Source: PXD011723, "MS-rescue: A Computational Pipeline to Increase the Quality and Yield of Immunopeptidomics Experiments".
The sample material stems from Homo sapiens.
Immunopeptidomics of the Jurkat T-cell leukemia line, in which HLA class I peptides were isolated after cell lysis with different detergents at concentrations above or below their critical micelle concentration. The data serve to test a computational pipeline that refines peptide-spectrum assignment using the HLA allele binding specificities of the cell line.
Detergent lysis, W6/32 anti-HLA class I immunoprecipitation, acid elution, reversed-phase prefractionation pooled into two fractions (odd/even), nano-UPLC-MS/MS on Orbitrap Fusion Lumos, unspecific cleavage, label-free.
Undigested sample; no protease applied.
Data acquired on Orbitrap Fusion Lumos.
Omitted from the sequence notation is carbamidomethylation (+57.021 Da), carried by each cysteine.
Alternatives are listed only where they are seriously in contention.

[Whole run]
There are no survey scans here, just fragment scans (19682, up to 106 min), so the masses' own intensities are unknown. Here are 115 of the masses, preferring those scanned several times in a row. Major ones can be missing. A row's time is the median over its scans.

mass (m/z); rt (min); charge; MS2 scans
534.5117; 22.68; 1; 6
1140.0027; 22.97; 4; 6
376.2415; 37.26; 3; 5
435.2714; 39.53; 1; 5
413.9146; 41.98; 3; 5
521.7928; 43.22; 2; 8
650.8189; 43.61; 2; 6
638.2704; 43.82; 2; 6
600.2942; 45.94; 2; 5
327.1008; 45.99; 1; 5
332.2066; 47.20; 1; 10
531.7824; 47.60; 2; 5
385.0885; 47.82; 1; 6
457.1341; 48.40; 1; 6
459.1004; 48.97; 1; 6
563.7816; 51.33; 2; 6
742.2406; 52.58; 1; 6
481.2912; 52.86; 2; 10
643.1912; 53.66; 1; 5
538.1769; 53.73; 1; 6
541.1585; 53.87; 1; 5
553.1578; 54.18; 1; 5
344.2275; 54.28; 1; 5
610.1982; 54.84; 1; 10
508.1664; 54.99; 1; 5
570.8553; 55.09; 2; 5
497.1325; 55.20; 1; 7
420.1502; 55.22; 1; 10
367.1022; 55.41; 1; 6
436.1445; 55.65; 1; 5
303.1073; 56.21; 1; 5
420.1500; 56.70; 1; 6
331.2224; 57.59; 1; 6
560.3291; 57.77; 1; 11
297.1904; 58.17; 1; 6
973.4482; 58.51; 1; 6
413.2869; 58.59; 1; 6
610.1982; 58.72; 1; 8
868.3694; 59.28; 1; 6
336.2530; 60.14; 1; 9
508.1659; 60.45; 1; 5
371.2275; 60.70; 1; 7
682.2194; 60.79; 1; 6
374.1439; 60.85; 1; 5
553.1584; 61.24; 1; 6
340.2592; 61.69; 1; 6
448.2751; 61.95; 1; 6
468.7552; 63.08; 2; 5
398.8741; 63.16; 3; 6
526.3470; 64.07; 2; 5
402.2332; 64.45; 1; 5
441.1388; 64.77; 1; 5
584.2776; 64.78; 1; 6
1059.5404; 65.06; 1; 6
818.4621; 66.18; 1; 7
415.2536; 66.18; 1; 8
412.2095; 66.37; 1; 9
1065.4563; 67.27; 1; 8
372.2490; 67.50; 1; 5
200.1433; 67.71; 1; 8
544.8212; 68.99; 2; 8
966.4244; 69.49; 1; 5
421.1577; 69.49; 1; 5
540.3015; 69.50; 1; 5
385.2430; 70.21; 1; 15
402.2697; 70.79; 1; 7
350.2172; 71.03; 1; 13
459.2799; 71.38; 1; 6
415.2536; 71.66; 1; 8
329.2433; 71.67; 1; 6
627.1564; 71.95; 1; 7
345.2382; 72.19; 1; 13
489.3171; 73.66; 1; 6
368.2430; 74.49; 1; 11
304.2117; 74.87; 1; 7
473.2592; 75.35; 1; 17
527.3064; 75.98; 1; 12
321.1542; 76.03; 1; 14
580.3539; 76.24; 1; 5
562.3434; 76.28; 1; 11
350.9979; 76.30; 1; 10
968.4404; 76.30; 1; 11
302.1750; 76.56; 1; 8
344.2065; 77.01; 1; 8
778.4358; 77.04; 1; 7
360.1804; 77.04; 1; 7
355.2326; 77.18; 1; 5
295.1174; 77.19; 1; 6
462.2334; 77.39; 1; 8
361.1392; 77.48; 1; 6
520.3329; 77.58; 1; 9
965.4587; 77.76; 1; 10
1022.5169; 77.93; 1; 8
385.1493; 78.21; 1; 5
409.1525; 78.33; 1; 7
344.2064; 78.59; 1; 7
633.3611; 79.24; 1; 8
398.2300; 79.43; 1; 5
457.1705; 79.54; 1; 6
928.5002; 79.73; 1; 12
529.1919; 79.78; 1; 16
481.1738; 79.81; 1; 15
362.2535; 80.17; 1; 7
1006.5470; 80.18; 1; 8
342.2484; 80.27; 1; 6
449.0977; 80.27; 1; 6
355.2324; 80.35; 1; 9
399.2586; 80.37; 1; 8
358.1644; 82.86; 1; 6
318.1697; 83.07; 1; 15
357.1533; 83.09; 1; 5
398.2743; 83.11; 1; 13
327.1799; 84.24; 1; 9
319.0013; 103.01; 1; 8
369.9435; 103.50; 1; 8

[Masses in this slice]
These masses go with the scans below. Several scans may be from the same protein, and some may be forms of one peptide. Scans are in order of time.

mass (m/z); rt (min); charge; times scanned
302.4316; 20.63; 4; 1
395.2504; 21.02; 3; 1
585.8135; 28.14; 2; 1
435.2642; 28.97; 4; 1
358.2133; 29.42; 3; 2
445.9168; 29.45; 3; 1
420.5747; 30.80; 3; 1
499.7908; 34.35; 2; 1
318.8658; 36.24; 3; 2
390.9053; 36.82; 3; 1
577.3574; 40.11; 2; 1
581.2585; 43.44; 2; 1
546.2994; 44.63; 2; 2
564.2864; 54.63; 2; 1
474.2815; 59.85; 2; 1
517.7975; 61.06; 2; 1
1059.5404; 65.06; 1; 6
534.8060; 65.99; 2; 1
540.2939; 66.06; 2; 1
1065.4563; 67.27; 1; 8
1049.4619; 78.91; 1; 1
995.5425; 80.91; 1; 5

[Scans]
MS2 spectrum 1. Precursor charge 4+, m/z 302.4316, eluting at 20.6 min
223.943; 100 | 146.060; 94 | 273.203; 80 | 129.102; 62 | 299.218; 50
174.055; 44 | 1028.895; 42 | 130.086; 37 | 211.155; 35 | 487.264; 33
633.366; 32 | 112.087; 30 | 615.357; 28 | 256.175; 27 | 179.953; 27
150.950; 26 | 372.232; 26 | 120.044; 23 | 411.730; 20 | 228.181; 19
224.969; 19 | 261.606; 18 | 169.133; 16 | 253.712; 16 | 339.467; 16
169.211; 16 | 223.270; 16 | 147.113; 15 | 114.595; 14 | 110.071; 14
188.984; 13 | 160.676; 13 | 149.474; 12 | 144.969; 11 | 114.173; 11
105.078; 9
Top hit: no peptide assigned

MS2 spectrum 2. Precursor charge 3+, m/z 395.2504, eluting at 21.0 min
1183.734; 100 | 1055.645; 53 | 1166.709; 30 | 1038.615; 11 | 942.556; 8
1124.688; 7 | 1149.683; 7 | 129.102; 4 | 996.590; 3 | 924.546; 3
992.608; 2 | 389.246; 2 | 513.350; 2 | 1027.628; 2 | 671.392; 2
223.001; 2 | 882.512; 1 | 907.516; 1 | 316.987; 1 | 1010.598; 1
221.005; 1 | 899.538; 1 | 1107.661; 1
Top hit: RTKERPRLK (confidence 90%)
Protein: Telomerase-binding protein EST1A (SMG6, Q86US8)
Explained peaks: 129.10 -> y1-H2O, 389.25 -> precursor-H2O^3, 513.35 -> y4, 671.39 -> b5, 907.52 -> b7-NH3, 924.55 -> b7, 1010.60 -> y8-NH3, 1027.63 -> y8, 1183.73 -> precursor

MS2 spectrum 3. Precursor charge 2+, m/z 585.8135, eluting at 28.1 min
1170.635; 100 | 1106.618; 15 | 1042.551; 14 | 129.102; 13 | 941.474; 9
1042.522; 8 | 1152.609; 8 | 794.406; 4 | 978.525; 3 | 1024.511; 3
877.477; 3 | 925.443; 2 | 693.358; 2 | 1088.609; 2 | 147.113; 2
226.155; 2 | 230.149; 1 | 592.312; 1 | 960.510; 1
Top hit: KTFTTGM(+15.99)AAVK (confidence 99%)
Protein: Unconventional myosin-XVIIIa (MYO18A, Q92614)
Explained peaks: 129.10 -> y1-H2O, 147.11 -> y1, 230.15 -> b2, 592.31 -> y6, 693.36 -> y7, 794.41 -> y8, 877.48 -> y9-CH4SO, 925.44 -> b9, 941.47 -> y9, 960.51 -> b10-CH4SO, 978.53 -> y10-CH4SO, 1024.51 -> b10, 1042.52 -> y10

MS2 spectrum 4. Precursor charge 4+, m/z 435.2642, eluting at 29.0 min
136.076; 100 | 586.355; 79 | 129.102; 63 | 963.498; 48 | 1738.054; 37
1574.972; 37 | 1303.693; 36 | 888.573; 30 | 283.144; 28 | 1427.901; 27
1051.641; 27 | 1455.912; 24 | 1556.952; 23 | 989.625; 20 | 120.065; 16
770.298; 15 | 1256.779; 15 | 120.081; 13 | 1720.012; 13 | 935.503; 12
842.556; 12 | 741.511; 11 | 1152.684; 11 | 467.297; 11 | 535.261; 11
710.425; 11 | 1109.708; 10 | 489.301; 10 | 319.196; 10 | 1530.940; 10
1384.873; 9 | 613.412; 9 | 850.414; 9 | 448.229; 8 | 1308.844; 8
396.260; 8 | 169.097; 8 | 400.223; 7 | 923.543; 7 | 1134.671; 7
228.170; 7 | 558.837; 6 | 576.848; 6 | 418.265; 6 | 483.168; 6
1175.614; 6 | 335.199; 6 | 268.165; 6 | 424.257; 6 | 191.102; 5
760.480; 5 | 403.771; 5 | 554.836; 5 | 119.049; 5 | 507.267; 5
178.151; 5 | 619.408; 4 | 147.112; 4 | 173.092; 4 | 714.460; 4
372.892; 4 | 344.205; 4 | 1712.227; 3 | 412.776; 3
Top hit: YFKLRSKKTPAVKAT (confidence 99%)
Protein: ATP synthase F(0) complex subunit k, mitochondrial (ATP5MK, Q96IX5)
Explained peaks: 120.07 -> y1, 120.08 -> immonium F, 136.08 -> immonium Y, 169.10 -> int(PA), 173.09 -> y2-H2O, 191.10 -> y2, 228.17 -> int(VK), 268.17 -> int(PAV), 283.14 -> a2, 319.20 -> y3, 335.20 -> y7-H2O^2, 344.21 -> y7^2, 396.26 -> int(PAVK), 418.27 -> y4, 467.30 -> int(PAVKA), 489.30 -> y5, 576.85 -> b9^2, 586.36 -> y6, 710.43 -> b12^2, 714.46 -> y13^2, 923.54 -> b7, 1051.64 -> b8, 1134.67 -> b9-H2O, 1152.68 -> b9, 1427.90 -> y13, 1556.95 -> y14-H2O, 1574.97 -> y14

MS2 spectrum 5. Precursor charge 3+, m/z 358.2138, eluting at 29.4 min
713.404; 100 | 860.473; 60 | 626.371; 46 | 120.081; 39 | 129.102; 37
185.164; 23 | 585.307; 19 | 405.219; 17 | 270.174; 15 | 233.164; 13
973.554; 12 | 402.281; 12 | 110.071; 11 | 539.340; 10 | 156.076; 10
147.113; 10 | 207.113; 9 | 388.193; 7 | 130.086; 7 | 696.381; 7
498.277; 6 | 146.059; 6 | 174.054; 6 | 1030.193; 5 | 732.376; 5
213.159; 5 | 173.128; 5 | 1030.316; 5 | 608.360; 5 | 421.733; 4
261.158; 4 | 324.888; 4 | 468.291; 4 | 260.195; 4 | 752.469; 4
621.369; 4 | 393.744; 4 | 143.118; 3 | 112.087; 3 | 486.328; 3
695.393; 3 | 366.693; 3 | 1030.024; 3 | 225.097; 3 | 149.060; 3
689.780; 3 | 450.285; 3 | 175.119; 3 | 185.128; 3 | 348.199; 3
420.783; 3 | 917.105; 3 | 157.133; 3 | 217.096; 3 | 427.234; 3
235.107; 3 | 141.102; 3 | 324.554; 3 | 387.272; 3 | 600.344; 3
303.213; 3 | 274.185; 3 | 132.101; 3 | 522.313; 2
Top hit: VLFSSHVRK (confidence 99%)
Protein: Unconventional myosin-Ig (MYO1G, B0I1T2)
Explained peaks: 110.07 -> immonium H, 112.09 -> immonium R-NH3, 120.08 -> immonium F, 129.10 -> y1-H2O, 130.09 -> y1-NH3, 147.11 -> y1, 185.16 -> a2, 207.11 -> int(FS-CO), 213.16 -> b2, 217.10 -> int(FS-H2O), 225.10 -> int(SH), 233.16 -> int(LF-CO), 235.11 -> int(FS), 261.16 -> int(LF), 270.17 -> y4^2, 303.21 -> y2, 348.20 -> y6-H2O^2, 402.28 -> y3, 421.73 -> y7-H2O^2, 522.31 -> y4-NH3, 539.34 -> y4, 608.36 -> y5-H2O, 626.37 -> y5, 695.39 -> y6-H2O, 696.38 -> y6-NH3, 713.40 -> y6, 860.47 -> y7, 973.55 -> y8

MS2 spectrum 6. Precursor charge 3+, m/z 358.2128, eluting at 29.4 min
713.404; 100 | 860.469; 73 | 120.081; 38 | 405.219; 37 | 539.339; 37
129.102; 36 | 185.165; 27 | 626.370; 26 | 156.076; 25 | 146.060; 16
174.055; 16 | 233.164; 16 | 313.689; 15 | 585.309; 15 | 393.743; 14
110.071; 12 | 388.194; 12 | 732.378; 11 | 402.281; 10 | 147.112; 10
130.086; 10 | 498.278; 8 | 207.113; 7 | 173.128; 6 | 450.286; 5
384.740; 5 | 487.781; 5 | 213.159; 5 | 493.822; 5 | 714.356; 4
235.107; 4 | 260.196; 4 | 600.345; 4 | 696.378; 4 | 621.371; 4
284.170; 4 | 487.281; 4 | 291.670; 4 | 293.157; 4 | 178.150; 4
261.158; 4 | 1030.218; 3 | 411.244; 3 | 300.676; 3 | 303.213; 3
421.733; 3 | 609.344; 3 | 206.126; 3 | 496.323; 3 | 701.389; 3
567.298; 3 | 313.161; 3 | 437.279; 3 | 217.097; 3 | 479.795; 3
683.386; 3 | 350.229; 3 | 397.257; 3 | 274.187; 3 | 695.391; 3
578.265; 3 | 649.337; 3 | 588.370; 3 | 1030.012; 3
The same precursor as scan 5 and at about the same time. The peaks in common include scan 5's b2, y1, y2, y3, y4, y5, y6 and y7.
Top hit: VLFSSHVRK (confidence 99%)
Protein: Unconventional myosin-Ig (MYO1G, B0I1T2)
Explained peaks: 110.07 -> immonium H, 120.08 -> immonium F, 129.10 -> y1-H2O, 130.09 -> y1-NH3, 147.11 -> y1, 185.17 -> a2, 207.11 -> int(FS-CO), 213.16 -> b2, 217.10 -> int(FS-H2O), 233.16 -> int(LF-CO), 235.11 -> int(FS), 261.16 -> int(LF), 303.21 -> y2, 313.69 -> y5^2, 402.28 -> y3, 421.73 -> y7-H2O^2, 487.28 -> y8^2, 539.34 -> y4, 609.34 -> y5-NH3, 626.37 -> y5, 695.39 -> y6-H2O, 696.38 -> y6-NH3, 713.40 -> y6, 860.47 -> y7

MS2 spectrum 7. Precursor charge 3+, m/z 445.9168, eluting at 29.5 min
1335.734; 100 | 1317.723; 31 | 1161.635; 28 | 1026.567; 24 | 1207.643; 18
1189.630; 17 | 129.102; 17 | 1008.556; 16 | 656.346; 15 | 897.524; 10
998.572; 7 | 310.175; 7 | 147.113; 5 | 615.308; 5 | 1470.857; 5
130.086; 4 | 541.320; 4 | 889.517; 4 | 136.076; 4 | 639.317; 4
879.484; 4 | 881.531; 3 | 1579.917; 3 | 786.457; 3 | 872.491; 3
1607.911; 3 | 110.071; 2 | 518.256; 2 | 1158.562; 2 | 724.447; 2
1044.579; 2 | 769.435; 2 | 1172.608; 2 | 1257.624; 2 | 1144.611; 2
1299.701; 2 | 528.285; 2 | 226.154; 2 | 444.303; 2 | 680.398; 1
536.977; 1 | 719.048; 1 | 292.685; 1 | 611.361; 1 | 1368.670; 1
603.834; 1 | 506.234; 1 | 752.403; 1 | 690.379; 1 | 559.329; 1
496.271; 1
Top hit: RLRDDIKEYK (confidence 99%)
Protein: Protein bicaudal D homolog 2 (BICD2, Q8TD16)
Explained peaks: 129.10 -> y1-H2O, 130.09 -> y1-NH3, 136.08 -> immonium Y, 147.11 -> y1, 310.18 -> y2, 541.32 -> b4, 639.32 -> b5-NH3, 656.35 -> b5, 680.40 -> y5, 752.40 -> b6-NH3, 769.44 -> b6, 897.52 -> b7, 998.57 -> a8, 1008.56 -> b8-H2O, 1026.57 -> b8, 1161.64 -> a9, 1172.61 -> b9-NH3, 1189.63 -> b9, 1335.73 -> precursor

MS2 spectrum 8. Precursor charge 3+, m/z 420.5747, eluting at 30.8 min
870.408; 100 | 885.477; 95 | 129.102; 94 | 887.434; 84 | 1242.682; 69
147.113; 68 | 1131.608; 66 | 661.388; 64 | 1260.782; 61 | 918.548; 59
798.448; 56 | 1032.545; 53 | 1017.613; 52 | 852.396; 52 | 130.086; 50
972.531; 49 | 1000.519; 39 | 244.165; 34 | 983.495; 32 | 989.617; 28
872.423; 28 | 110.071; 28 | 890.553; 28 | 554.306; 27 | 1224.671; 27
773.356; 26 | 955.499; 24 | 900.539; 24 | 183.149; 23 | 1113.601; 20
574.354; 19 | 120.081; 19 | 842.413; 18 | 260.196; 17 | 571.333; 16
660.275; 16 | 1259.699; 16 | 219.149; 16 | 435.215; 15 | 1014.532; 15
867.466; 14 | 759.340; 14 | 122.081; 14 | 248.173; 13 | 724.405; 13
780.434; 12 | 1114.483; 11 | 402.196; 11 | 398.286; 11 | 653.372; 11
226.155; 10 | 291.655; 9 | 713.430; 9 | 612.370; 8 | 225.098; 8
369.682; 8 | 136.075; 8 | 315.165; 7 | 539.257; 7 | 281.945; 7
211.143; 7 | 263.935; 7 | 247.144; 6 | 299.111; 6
Top hit: KVFSHSSNLIK (confidence 99%)
Protein: Zinc finger protein with KRAB and SCAN domains 4 (ZKSCAN4, Q969J2)
Explained peaks: 110.07 -> immonium H, 120.08 -> immonium F, 129.10 -> y1-H2O, 130.09 -> y1-NH3, 147.11 -> y1, 211.14 -> b2-NH3, 219.15 -> int(VF-CO), 225.10 -> int(SH), 244.17 -> y4^2, 247.14 -> int(VF), 260.20 -> y2, 291.66 -> b5-NH3^2, 315.17 -> int(SNL), 402.20 -> int(SSNL), 435.22 -> b8-H2O^2, 574.35 -> y5, 661.39 -> y6, 780.43 -> y7-H2O, 798.45 -> y7, 867.47 -> y8-H2O, 870.41 -> b8-NH3, 885.48 -> y8, 887.43 -> b8, 983.50 -> b9-NH3, 1000.52 -> b9, 1014.53 -> y9-H2O, 1032.55 -> y9, 1113.60 -> b10, 1131.61 -> y10
Further peaks fit a co-eluting peptide: RIKPPGPTAVPK (3+, m/z 420.93): 398.29 -> b3, 612.37 -> y6, 918.55 -> b9, 1017.61 -> b10

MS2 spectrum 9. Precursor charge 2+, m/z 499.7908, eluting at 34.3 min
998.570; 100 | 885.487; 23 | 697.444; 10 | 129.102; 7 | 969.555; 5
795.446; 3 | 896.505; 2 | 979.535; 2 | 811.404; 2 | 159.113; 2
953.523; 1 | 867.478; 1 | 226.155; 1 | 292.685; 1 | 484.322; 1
Top hit: SVDGRPVRL (confidence 90%)
Protein: Rho-related GTP-binding protein RhoU (RHOU, Q7L0Q8)
Explained peaks: 159.11 -> a2, 484.32 -> y4, 697.44 -> y6, 795.45 -> y7-NH3, 867.48 -> b8, 998.57 -> precursor

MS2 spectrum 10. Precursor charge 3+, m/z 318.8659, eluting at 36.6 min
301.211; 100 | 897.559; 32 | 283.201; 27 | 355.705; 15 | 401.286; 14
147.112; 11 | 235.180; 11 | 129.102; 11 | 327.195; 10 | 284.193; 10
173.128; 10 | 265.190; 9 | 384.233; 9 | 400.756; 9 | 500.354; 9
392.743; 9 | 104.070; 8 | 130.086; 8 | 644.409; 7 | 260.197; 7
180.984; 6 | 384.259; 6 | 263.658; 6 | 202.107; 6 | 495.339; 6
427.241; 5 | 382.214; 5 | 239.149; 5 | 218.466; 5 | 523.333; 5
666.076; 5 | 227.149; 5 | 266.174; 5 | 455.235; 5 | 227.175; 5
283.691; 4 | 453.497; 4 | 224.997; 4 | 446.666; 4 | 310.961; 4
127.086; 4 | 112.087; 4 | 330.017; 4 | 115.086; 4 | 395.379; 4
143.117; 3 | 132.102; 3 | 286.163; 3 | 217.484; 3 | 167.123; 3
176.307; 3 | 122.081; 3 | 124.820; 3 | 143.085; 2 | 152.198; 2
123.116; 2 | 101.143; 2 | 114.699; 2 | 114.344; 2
Top hit: GPRGSVRLL (confidence 99%)
Protein: C2 calcium-dependent domain-containing protein 4C (C2CD4C, Q8TF44)
Explained peaks: 112.09 -> immonium R-NH3, 127.09 -> a2, 132.10 -> y1, 227.18 -> y2-H2O, 355.71 -> b7^2, 384.26 -> y3-NH3, 400.76 -> y7^2, 401.29 -> y3, 427.24 -> a5, 455.24 -> b5, 500.35 -> y4, 644.41 -> y6, 897.56 -> y8

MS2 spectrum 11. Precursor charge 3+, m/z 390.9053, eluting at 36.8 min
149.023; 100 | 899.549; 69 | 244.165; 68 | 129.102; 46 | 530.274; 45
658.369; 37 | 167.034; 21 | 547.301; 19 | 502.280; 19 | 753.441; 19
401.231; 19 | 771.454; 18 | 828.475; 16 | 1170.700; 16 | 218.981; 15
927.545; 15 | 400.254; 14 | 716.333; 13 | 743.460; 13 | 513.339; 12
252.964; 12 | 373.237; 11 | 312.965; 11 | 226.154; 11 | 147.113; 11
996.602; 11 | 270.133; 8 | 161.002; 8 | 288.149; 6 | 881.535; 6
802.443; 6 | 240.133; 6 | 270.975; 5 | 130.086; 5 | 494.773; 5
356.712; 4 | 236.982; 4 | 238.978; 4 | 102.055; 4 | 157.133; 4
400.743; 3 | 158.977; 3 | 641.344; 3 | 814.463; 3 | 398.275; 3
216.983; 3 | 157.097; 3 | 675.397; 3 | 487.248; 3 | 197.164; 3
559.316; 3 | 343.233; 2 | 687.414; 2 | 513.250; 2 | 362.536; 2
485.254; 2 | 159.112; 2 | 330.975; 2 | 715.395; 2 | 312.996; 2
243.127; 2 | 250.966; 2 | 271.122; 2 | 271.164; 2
Top hit: RMLEKLGVPK (confidence 99%)
Protein: Allograft inflammatory factor 1 (AIF1, P55008)
Explained peaks: 102.06 -> immonium E, 129.10 -> y1-H2O, 130.09 -> y1-NH3, 147.11 -> y1, 226.15 -> y2-H2O, 244.17 -> y2, 271.12 -> b2-NH3, 288.15 -> b2, 343.23 -> y3, 373.24 -> a3, 398.28 -> int(KLGV), 400.25 -> y4, 401.23 -> b3, 502.28 -> a4, 513.25 -> b4-NH3, 513.34 -> y5, 530.27 -> b4, 641.34 -> b5-NH3, 658.37 -> b5, 743.46 -> a6, 753.44 -> b6-H2O, 771.45 -> b6, 828.48 -> b7, 899.55 -> a8, 927.55 -> b8, 1170.70 -> precursor

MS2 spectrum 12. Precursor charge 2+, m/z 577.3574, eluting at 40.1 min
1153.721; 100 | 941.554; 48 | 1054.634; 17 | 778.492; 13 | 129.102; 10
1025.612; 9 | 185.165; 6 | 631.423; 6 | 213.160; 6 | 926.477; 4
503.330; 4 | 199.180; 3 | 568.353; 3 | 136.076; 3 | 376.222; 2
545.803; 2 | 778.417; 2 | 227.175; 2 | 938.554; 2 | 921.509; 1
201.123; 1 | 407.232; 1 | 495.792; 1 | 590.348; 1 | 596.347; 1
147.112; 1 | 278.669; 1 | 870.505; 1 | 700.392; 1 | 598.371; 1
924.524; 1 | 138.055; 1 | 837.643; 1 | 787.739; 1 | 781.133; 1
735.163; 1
Top hit: VLYFKLRSK (confidence 99%)
Protein: ATP synthase F(0) complex subunit k, mitochondrial (ATP5MK, Q96IX5)
Explained peaks: 129.10 -> y1-H2O, 136.08 -> immonium Y, 147.11 -> y1, 185.17 -> a2, 213.16 -> b2, 376.22 -> b3, 495.79 -> b8-NH3^2, 503.33 -> y4, 568.35 -> precursor-H2O^2, 631.42 -> y5, 778.49 -> y6, 924.52 -> y7-NH3, 941.55 -> y7, 1054.63 -> y8

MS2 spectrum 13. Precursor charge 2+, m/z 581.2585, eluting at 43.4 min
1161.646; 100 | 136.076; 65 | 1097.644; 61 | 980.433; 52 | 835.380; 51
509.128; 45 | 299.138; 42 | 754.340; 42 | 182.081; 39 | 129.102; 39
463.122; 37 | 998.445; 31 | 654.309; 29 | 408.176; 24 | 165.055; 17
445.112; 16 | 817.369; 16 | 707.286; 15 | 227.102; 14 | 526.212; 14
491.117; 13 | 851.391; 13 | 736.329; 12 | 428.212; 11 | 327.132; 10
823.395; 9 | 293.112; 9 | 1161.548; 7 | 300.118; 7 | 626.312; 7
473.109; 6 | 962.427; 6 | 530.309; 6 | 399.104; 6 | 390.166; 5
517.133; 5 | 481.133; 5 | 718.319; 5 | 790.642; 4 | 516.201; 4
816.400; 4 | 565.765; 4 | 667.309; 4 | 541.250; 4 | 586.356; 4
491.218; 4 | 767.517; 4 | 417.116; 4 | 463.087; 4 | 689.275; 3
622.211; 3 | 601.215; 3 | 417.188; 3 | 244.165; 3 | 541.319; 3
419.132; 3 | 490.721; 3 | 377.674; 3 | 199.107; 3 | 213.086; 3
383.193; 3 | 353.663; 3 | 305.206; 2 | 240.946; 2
Top hit: YYKPDSPEY (confidence 99%)
Protein: Protein polybromo-1 (PBRM1, Q86U86)
Explained peaks: 136.08 -> immonium Y, 182.08 -> y1, 199.11 -> int(PE-CO), 213.09 -> int(PD), 227.10 -> int(PE), 293.11 -> y2-H2O, 299.14 -> a2, 300.12 -> int(PDS), 327.13 -> b2, 377.67 -> b6^2, 390.17 -> y3-H2O, 408.18 -> y3, 428.21 -> int(KPDS), 490.72 -> b8^2, 526.21 -> int(PDSPE), 667.31 -> b5, 689.28 -> y6-H2O, 707.29 -> y6, 736.33 -> b6-H2O, 754.34 -> b6, 817.37 -> y7-H2O, 823.40 -> a7, 835.38 -> y7, 851.39 -> b7, 962.43 -> b8-H2O, 980.43 -> b8, 998.45 -> y8

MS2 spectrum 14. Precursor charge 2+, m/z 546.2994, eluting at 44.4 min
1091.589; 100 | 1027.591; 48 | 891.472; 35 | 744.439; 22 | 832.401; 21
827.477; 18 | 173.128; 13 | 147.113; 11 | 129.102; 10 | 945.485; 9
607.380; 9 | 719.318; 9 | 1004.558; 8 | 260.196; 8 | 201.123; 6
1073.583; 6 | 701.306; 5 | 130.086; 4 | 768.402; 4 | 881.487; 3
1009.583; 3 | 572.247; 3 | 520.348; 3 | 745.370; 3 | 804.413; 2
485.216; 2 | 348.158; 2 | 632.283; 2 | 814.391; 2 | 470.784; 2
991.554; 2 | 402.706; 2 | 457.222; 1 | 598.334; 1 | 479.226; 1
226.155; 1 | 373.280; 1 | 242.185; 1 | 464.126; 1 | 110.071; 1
Top hit: SLM(+15.99)HSFILK (confidence 99%)
Protein: Dynein light chain roadblock-type 1 (DYNLRB1, Q9NP97)
Explained peaks: 110.07 -> immonium H, 129.10 -> y1-H2O, 130.09 -> y1-NH3, 147.11 -> y1, 173.13 -> a2, 201.12 -> b2, 242.19 -> y2-H2O, 260.20 -> y2, 348.16 -> b3, 373.28 -> y3, 457.22 -> a4, 485.22 -> b4, 520.35 -> y4, 572.25 -> b5, 607.38 -> y5, 701.31 -> b6-H2O, 719.32 -> b6, 744.44 -> y6, 768.40 -> b7-CH4SO, 814.39 -> b7-H2O, 827.48 -> y7-CH4SO, 832.40 -> b7, 881.49 -> b8-CH4SO, 891.47 -> y7, 945.49 -> b8, 1004.56 -> y8, 1091.59 -> precursor

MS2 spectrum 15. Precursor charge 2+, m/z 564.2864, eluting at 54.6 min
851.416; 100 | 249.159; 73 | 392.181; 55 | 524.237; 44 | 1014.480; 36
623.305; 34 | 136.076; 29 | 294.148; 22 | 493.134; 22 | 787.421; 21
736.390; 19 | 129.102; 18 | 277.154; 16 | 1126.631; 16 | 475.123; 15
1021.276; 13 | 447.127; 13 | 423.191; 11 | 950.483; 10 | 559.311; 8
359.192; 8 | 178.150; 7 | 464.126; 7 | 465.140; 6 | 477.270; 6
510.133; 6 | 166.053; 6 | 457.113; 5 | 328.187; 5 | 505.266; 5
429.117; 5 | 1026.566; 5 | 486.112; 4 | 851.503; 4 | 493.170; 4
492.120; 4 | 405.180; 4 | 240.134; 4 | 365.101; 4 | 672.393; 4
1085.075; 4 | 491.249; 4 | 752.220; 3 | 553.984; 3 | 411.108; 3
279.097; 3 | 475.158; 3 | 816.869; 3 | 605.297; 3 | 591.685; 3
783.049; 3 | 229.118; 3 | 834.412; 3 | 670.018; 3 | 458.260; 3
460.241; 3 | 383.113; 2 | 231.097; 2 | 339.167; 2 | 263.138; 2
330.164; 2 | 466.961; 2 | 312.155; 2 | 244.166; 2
Top hit: LYDLVTEKM(+15.99) (confidence 99%)
Protein: Nucleotide exchange factor SIL1 (SIL1, Q9H173)
Explained peaks: 136.08 -> immonium Y, 166.05 -> y1, 229.12 -> int(DL), 231.10 -> int(TE), 249.16 -> a2, 277.15 -> b2, 279.10 -> int(YD), 294.15 -> y2, 312.16 -> y5^2, 328.19 -> int(DLV), 330.16 -> int(VTE), 359.19 -> y3-CH4SO, 392.18 -> b3, 405.18 -> y3-H2O, 423.19 -> y3, 458.26 -> int(VTEK), 460.24 -> y4-CH4SO, 477.27 -> a4, 491.25 -> int(YDLV), 505.27 -> b4, 524.24 -> y4, 559.31 -> y5-CH4SO, 605.30 -> y5-H2O, 623.31 -> y5, 672.39 -> y6-CH4SO, 736.39 -> y6, 787.42 -> y7-CH4SO, 851.42 -> y7, 950.48 -> y8-CH4SO, 1014.48 -> y8

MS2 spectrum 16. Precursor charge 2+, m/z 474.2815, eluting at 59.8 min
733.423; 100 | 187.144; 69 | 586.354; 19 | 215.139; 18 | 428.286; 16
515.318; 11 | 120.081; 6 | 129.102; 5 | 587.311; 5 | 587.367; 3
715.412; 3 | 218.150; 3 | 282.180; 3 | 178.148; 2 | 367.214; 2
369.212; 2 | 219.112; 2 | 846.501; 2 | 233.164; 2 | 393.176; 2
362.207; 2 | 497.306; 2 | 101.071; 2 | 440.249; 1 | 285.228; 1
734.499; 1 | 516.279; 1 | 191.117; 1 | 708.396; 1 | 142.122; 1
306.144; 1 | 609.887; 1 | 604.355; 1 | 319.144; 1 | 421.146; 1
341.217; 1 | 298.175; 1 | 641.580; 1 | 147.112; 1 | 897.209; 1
Top hit: TLFASPLAK (confidence 99%)
Protein: Nuclear envelope pore membrane protein POM 121 (POM121, Q96HA1)
Explained peaks: 120.08 -> immonium F, 129.10 -> y1-H2O, 147.11 -> y1, 187.14 -> a2, 191.12 -> int(FA-CO), 215.14 -> b2, 218.15 -> y2, 219.11 -> int(FA), 282.18 -> int(PLA), 298.18 -> int(SPL), 306.14 -> int(FAS), 362.21 -> b3, 367.21 -> y7^2, 369.21 -> int(ASPL), 428.29 -> y4, 497.31 -> y5-H2O, 515.32 -> y5, 586.35 -> y6, 715.41 -> y7-H2O, 733.42 -> y7, 846.50 -> y8

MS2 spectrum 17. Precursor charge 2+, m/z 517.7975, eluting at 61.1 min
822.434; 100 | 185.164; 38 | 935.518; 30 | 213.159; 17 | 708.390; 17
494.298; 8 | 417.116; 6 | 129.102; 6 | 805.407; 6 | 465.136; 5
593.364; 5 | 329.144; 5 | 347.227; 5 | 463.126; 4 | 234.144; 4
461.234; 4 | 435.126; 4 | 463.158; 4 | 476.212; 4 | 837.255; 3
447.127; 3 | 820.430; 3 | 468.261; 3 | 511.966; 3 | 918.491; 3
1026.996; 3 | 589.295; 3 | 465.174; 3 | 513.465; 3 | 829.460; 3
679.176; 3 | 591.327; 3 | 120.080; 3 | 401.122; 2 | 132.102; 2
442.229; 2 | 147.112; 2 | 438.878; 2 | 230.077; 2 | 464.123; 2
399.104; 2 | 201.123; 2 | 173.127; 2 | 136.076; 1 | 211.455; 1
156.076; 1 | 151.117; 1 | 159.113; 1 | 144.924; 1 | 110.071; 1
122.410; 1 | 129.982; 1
Top hit: VLNDVFLSK (confidence 99%)
Protein: Transmembrane protein 131-like (TMEM131L, A2VDJ0)
Explained peaks: 120.08 -> immonium F, 129.10 -> y1-H2O, 147.11 -> y1, 173.13 -> int(LS-CO), 185.16 -> a2, 201.12 -> int(LS), 213.16 -> b2, 230.08 -> int(ND), 234.14 -> y2, 329.14 -> int(NDV), 347.23 -> y3, 442.23 -> b4, 468.26 -> y8^2, 476.21 -> int(NDVF), 494.30 -> y4, 593.36 -> y5, 708.39 -> y6, 805.41 -> y7-NH3, 822.43 -> y7, 918.49 -> y8-NH3, 935.52 -> y8

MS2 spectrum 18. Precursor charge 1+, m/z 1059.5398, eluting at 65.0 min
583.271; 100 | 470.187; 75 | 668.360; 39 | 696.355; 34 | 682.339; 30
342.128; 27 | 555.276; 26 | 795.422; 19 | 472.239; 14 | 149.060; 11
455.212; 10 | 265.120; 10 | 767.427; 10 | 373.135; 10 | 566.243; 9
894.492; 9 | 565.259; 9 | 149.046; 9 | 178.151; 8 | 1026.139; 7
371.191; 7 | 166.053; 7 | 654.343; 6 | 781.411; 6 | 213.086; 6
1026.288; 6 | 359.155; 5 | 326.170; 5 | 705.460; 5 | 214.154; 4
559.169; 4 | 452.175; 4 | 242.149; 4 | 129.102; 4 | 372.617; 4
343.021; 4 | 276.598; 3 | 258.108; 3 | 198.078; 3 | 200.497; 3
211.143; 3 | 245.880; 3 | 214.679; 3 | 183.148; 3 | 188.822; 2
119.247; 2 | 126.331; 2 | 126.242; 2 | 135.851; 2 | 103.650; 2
Top hit: IPDEQIVVM(+15.99) (confidence 99%)
Protein: Legumain (LGMN, Q99538)
Explained peaks: 166.05 -> y1, 183.15 -> a2, 211.14 -> b2, 265.12 -> y2, 326.17 -> b3, 342.13 -> int(PDE), 371.19 -> int(EQI), 373.14 -> int(DEQ), 455.21 -> b4, 470.19 -> int(PDEQ), 555.28 -> a5, 565.26 -> b5-H2O, 566.24 -> b5-NH3, 583.27 -> b5, 668.36 -> a6, 682.34 -> int(PDEQIV), 696.36 -> b6, 767.43 -> a7, 795.42 -> b7, 894.49 -> b8

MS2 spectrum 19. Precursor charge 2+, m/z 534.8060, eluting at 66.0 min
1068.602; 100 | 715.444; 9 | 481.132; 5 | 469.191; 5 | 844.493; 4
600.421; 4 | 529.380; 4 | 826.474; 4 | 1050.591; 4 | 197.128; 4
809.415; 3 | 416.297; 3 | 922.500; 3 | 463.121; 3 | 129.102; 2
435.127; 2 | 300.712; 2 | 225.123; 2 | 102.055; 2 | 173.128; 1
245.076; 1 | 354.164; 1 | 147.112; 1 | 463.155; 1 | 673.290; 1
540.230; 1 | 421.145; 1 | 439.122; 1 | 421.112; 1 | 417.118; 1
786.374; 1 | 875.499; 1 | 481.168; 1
Top hit: (-17.03)-QLEDAIRLK (confidence 99%)
Protein: Protein bicaudal D homolog 2 (BICD2, Q8TD16) (or a close relative)
Explained peaks: 102.06 -> immonium E, 129.10 -> y1-H2O, 147.11 -> y1, 197.13 -> a2, 225.12 -> b2, 300.71 -> y5^2, 354.16 -> b3, 416.30 -> y3, 469.19 -> b4, 529.38 -> y4, 540.23 -> b5, 600.42 -> y5, 715.44 -> y6, 809.42 -> b7, 826.47 -> y7-H2O, 844.49 -> y7, 922.50 -> b8, 1068.60 -> precursor

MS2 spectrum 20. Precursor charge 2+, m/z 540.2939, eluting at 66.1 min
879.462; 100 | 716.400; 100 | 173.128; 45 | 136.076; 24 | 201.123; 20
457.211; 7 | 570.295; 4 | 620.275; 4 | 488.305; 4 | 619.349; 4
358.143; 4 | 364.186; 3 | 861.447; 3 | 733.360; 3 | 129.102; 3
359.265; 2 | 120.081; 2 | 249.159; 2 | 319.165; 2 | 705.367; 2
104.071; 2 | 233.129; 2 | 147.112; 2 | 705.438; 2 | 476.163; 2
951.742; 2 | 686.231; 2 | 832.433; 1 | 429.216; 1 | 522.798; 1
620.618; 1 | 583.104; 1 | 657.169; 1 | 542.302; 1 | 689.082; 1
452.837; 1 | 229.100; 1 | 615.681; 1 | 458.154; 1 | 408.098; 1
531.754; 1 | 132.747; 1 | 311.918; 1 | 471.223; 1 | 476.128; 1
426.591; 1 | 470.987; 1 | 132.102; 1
Top hit: SIYPMEVLK (confidence 99%)
Protein: Mitochondrial adenyl nucleotide antiporter SLC25A25 (SLC25A25, Q6KCM7)
Explained peaks: 129.10 -> y1-H2O, 136.08 -> immonium Y, 147.11 -> y1, 173.13 -> a2, 201.12 -> b2, 229.10 -> int(PM), 358.14 -> int(PME), 359.27 -> y3, 364.19 -> b3, 457.21 -> int(PMEV), 488.31 -> y4, 570.30 -> int(PMEVL), 619.35 -> y5, 716.40 -> y6, 861.45 -> y7-H2O, 879.46 -> y7

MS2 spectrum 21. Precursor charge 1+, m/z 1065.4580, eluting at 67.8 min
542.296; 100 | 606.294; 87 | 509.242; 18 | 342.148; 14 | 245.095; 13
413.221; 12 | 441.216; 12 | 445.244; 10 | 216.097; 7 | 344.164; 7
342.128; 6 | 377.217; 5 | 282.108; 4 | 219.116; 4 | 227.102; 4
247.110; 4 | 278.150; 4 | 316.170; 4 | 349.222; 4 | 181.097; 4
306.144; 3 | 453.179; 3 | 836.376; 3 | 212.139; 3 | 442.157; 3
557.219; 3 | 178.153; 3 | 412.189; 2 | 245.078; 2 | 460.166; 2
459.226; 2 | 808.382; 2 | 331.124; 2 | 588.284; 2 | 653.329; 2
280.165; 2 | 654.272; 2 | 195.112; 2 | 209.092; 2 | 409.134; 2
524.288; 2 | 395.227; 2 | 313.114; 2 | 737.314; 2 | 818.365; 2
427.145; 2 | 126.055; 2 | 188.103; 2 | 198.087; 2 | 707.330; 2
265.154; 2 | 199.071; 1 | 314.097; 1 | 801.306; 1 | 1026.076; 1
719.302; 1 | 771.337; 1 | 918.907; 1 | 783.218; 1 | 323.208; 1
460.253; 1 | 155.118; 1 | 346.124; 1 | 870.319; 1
Top hit: NTDEPPM(+15.99)VF (confidence 99%)
Protein: Ubiquitin carboxyl-terminal hydrolase 14 (USP14, P54578)
Explained peaks: 188.10 -> a2, 216.10 -> b2, 265.15 -> y2, 331.12 -> b3, 342.13 -> int(DEP), 342.15 -> int(PPM(+15.99)), 344.16 -> int(PM(+15.99)V), 346.12 -> int(TDE), 412.19 -> y3, 441.22 -> int(PPM(+15.99)V), 442.16 -> b4-H2O, 445.24 -> y4-CH4SO, 460.17 -> b4, 509.24 -> y4, 542.30 -> y5-CH4SO, 557.22 -> b5, 606.29 -> y5, 654.27 -> b6, 801.31 -> b7, 836.38 -> b8-CH4SO

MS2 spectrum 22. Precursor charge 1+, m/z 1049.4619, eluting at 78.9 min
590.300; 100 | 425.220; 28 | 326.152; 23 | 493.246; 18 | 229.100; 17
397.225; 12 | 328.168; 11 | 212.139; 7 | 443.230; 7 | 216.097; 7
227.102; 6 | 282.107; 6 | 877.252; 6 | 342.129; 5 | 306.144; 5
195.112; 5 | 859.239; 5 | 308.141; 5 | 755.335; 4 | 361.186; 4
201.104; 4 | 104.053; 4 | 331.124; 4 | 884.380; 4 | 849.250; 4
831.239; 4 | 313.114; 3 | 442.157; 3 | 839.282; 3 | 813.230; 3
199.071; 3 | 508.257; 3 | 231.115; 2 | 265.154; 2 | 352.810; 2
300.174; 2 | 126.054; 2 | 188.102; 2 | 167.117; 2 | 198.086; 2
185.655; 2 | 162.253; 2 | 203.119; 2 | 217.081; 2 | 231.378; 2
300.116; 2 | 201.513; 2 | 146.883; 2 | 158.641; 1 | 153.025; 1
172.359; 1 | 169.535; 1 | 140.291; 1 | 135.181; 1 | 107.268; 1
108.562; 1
Against scan 21, this peptide measures about 16.00 Da lighter. Recurring here: that scan's b2, b3 and y2. Moved by the same mass: that scan's y4 to 493.25, y5 to 590.30.
Top hit: NTDEPPMVF (confidence 99%)
Protein: Ubiquitin carboxyl-terminal hydrolase 14 (USP14, P54578)
Explained peaks: 104.05 -> immonium M, 188.10 -> a2, 216.10 -> b2, 265.15 -> y2, 326.15 -> int(PPM), 328.17 -> int(PMV), 331.12 -> b3, 342.13 -> int(DEP), 425.22 -> int(PPMV), 442.16 -> b4-H2O, 493.25 -> y4, 590.30 -> y5, 884.38 -> b8

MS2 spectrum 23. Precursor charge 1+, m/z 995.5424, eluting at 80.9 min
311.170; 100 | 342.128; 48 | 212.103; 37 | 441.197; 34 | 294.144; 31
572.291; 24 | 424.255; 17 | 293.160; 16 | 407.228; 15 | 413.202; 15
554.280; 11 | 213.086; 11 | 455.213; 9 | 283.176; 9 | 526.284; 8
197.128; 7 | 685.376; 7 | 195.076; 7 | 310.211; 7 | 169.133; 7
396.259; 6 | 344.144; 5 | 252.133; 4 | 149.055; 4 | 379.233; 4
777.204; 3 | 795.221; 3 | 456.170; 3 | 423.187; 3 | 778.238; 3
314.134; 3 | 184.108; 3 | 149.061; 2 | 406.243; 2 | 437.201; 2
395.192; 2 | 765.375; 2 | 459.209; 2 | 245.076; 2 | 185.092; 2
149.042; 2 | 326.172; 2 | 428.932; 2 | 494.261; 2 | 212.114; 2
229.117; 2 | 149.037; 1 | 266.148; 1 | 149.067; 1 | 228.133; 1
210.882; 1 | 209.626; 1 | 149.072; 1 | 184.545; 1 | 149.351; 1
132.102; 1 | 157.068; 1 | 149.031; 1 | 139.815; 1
Top hit: NPVLPDEVL (confidence 99%)
Protein: General transcription and DNA repair factor IIH helicase subunit XPD (ERCC2, P18074)
Explained peaks: 132.10 -> y1, 169.13 -> int(PV-CO), 184.11 -> a2, 185.09 -> int(PD-CO), 197.13 -> int(PV), 212.10 -> b2, 213.09 -> int(PD), 229.12 -> int(EV), 245.08 -> int(DE), 283.18 -> a3, 310.21 -> int(PVL), 311.17 -> b3, 326.17 -> int(LPD), 342.13 -> int(PDE), 344.14 -> int(DEV), 396.26 -> a4, 406.24 -> b4-H2O, 407.23 -> b4-NH3, 424.26 -> b4, 441.20 -> int(PDEV), 455.21 -> int(LPDE), 554.28 -> y5-H2O, 572.29 -> y5, 685.38 -> y6, 765.38 -> b7

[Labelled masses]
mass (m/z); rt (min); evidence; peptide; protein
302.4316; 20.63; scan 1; unknown; -
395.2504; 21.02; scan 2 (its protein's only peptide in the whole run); RTKERPRLK; SMG6 (rests on one peptide)
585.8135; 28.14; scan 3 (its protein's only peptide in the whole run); KTFTTGM(+15.99)AAVK; MYO18A (rests on one peptide)
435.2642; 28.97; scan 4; YFKLRSKKTPAVKAT; ATP5MK
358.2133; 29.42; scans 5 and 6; VLFSSHVRK; MYO1G
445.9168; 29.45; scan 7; RLRDDIKEYK; BICD2
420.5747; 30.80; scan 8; KVFSHSSNLIK; ZKSCAN4
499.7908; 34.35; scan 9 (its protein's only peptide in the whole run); SVDGRPVRL; RHOU (rests on one peptide)
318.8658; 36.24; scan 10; GPRGSVRLL; C2CD4C
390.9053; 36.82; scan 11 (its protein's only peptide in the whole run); RMLEKLGVPK; AIF1 (rests on one peptide)
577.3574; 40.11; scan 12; VLYFKLRSK; ATP5MK
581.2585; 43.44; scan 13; YYKPDSPEY; PBRM1
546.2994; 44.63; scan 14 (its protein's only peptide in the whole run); SLM(+15.99)HSFILK; DYNLRB1 (rests on one peptide)
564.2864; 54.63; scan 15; LYDLVTEKM(+15.99); SIL1
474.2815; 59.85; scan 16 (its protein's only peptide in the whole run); TLFASPLAK; POM121 (rests on one peptide)
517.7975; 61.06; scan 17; VLNDVFLSK; TMEM131L
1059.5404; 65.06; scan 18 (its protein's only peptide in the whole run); IPDEQIVVM(+15.99); LGMN (rests on one peptide)
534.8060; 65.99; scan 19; (-17.03)-QLEDAIRLK; BICD2 (or a close relative)
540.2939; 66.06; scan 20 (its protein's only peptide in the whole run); SIYPMEVLK; SLC25A25 (rests on one peptide)
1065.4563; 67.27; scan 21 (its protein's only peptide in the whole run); NTDEPPM(+15.99)VF; USP14 (rests on one peptide)
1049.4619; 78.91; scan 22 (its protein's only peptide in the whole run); NTDEPPMVF; USP14 (rests on one peptide)
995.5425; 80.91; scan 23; NPVLPDEVL; ERCC2

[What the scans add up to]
- Scans 4 and 12: 2 peptides of ATP synthase F(0) complex subunit k, mitochondrial (ATP5MK, Q96IX5). These scans cover residues 42-58 of its 58 residues.
- Scans 7 and 19: 2 peptides of Protein bicaudal D homolog 2 (BICD2, Q8TD16). These scans cover residues 162-171 and 225-233 of its 824 residues. 1 of the peptides could also come from a close relative.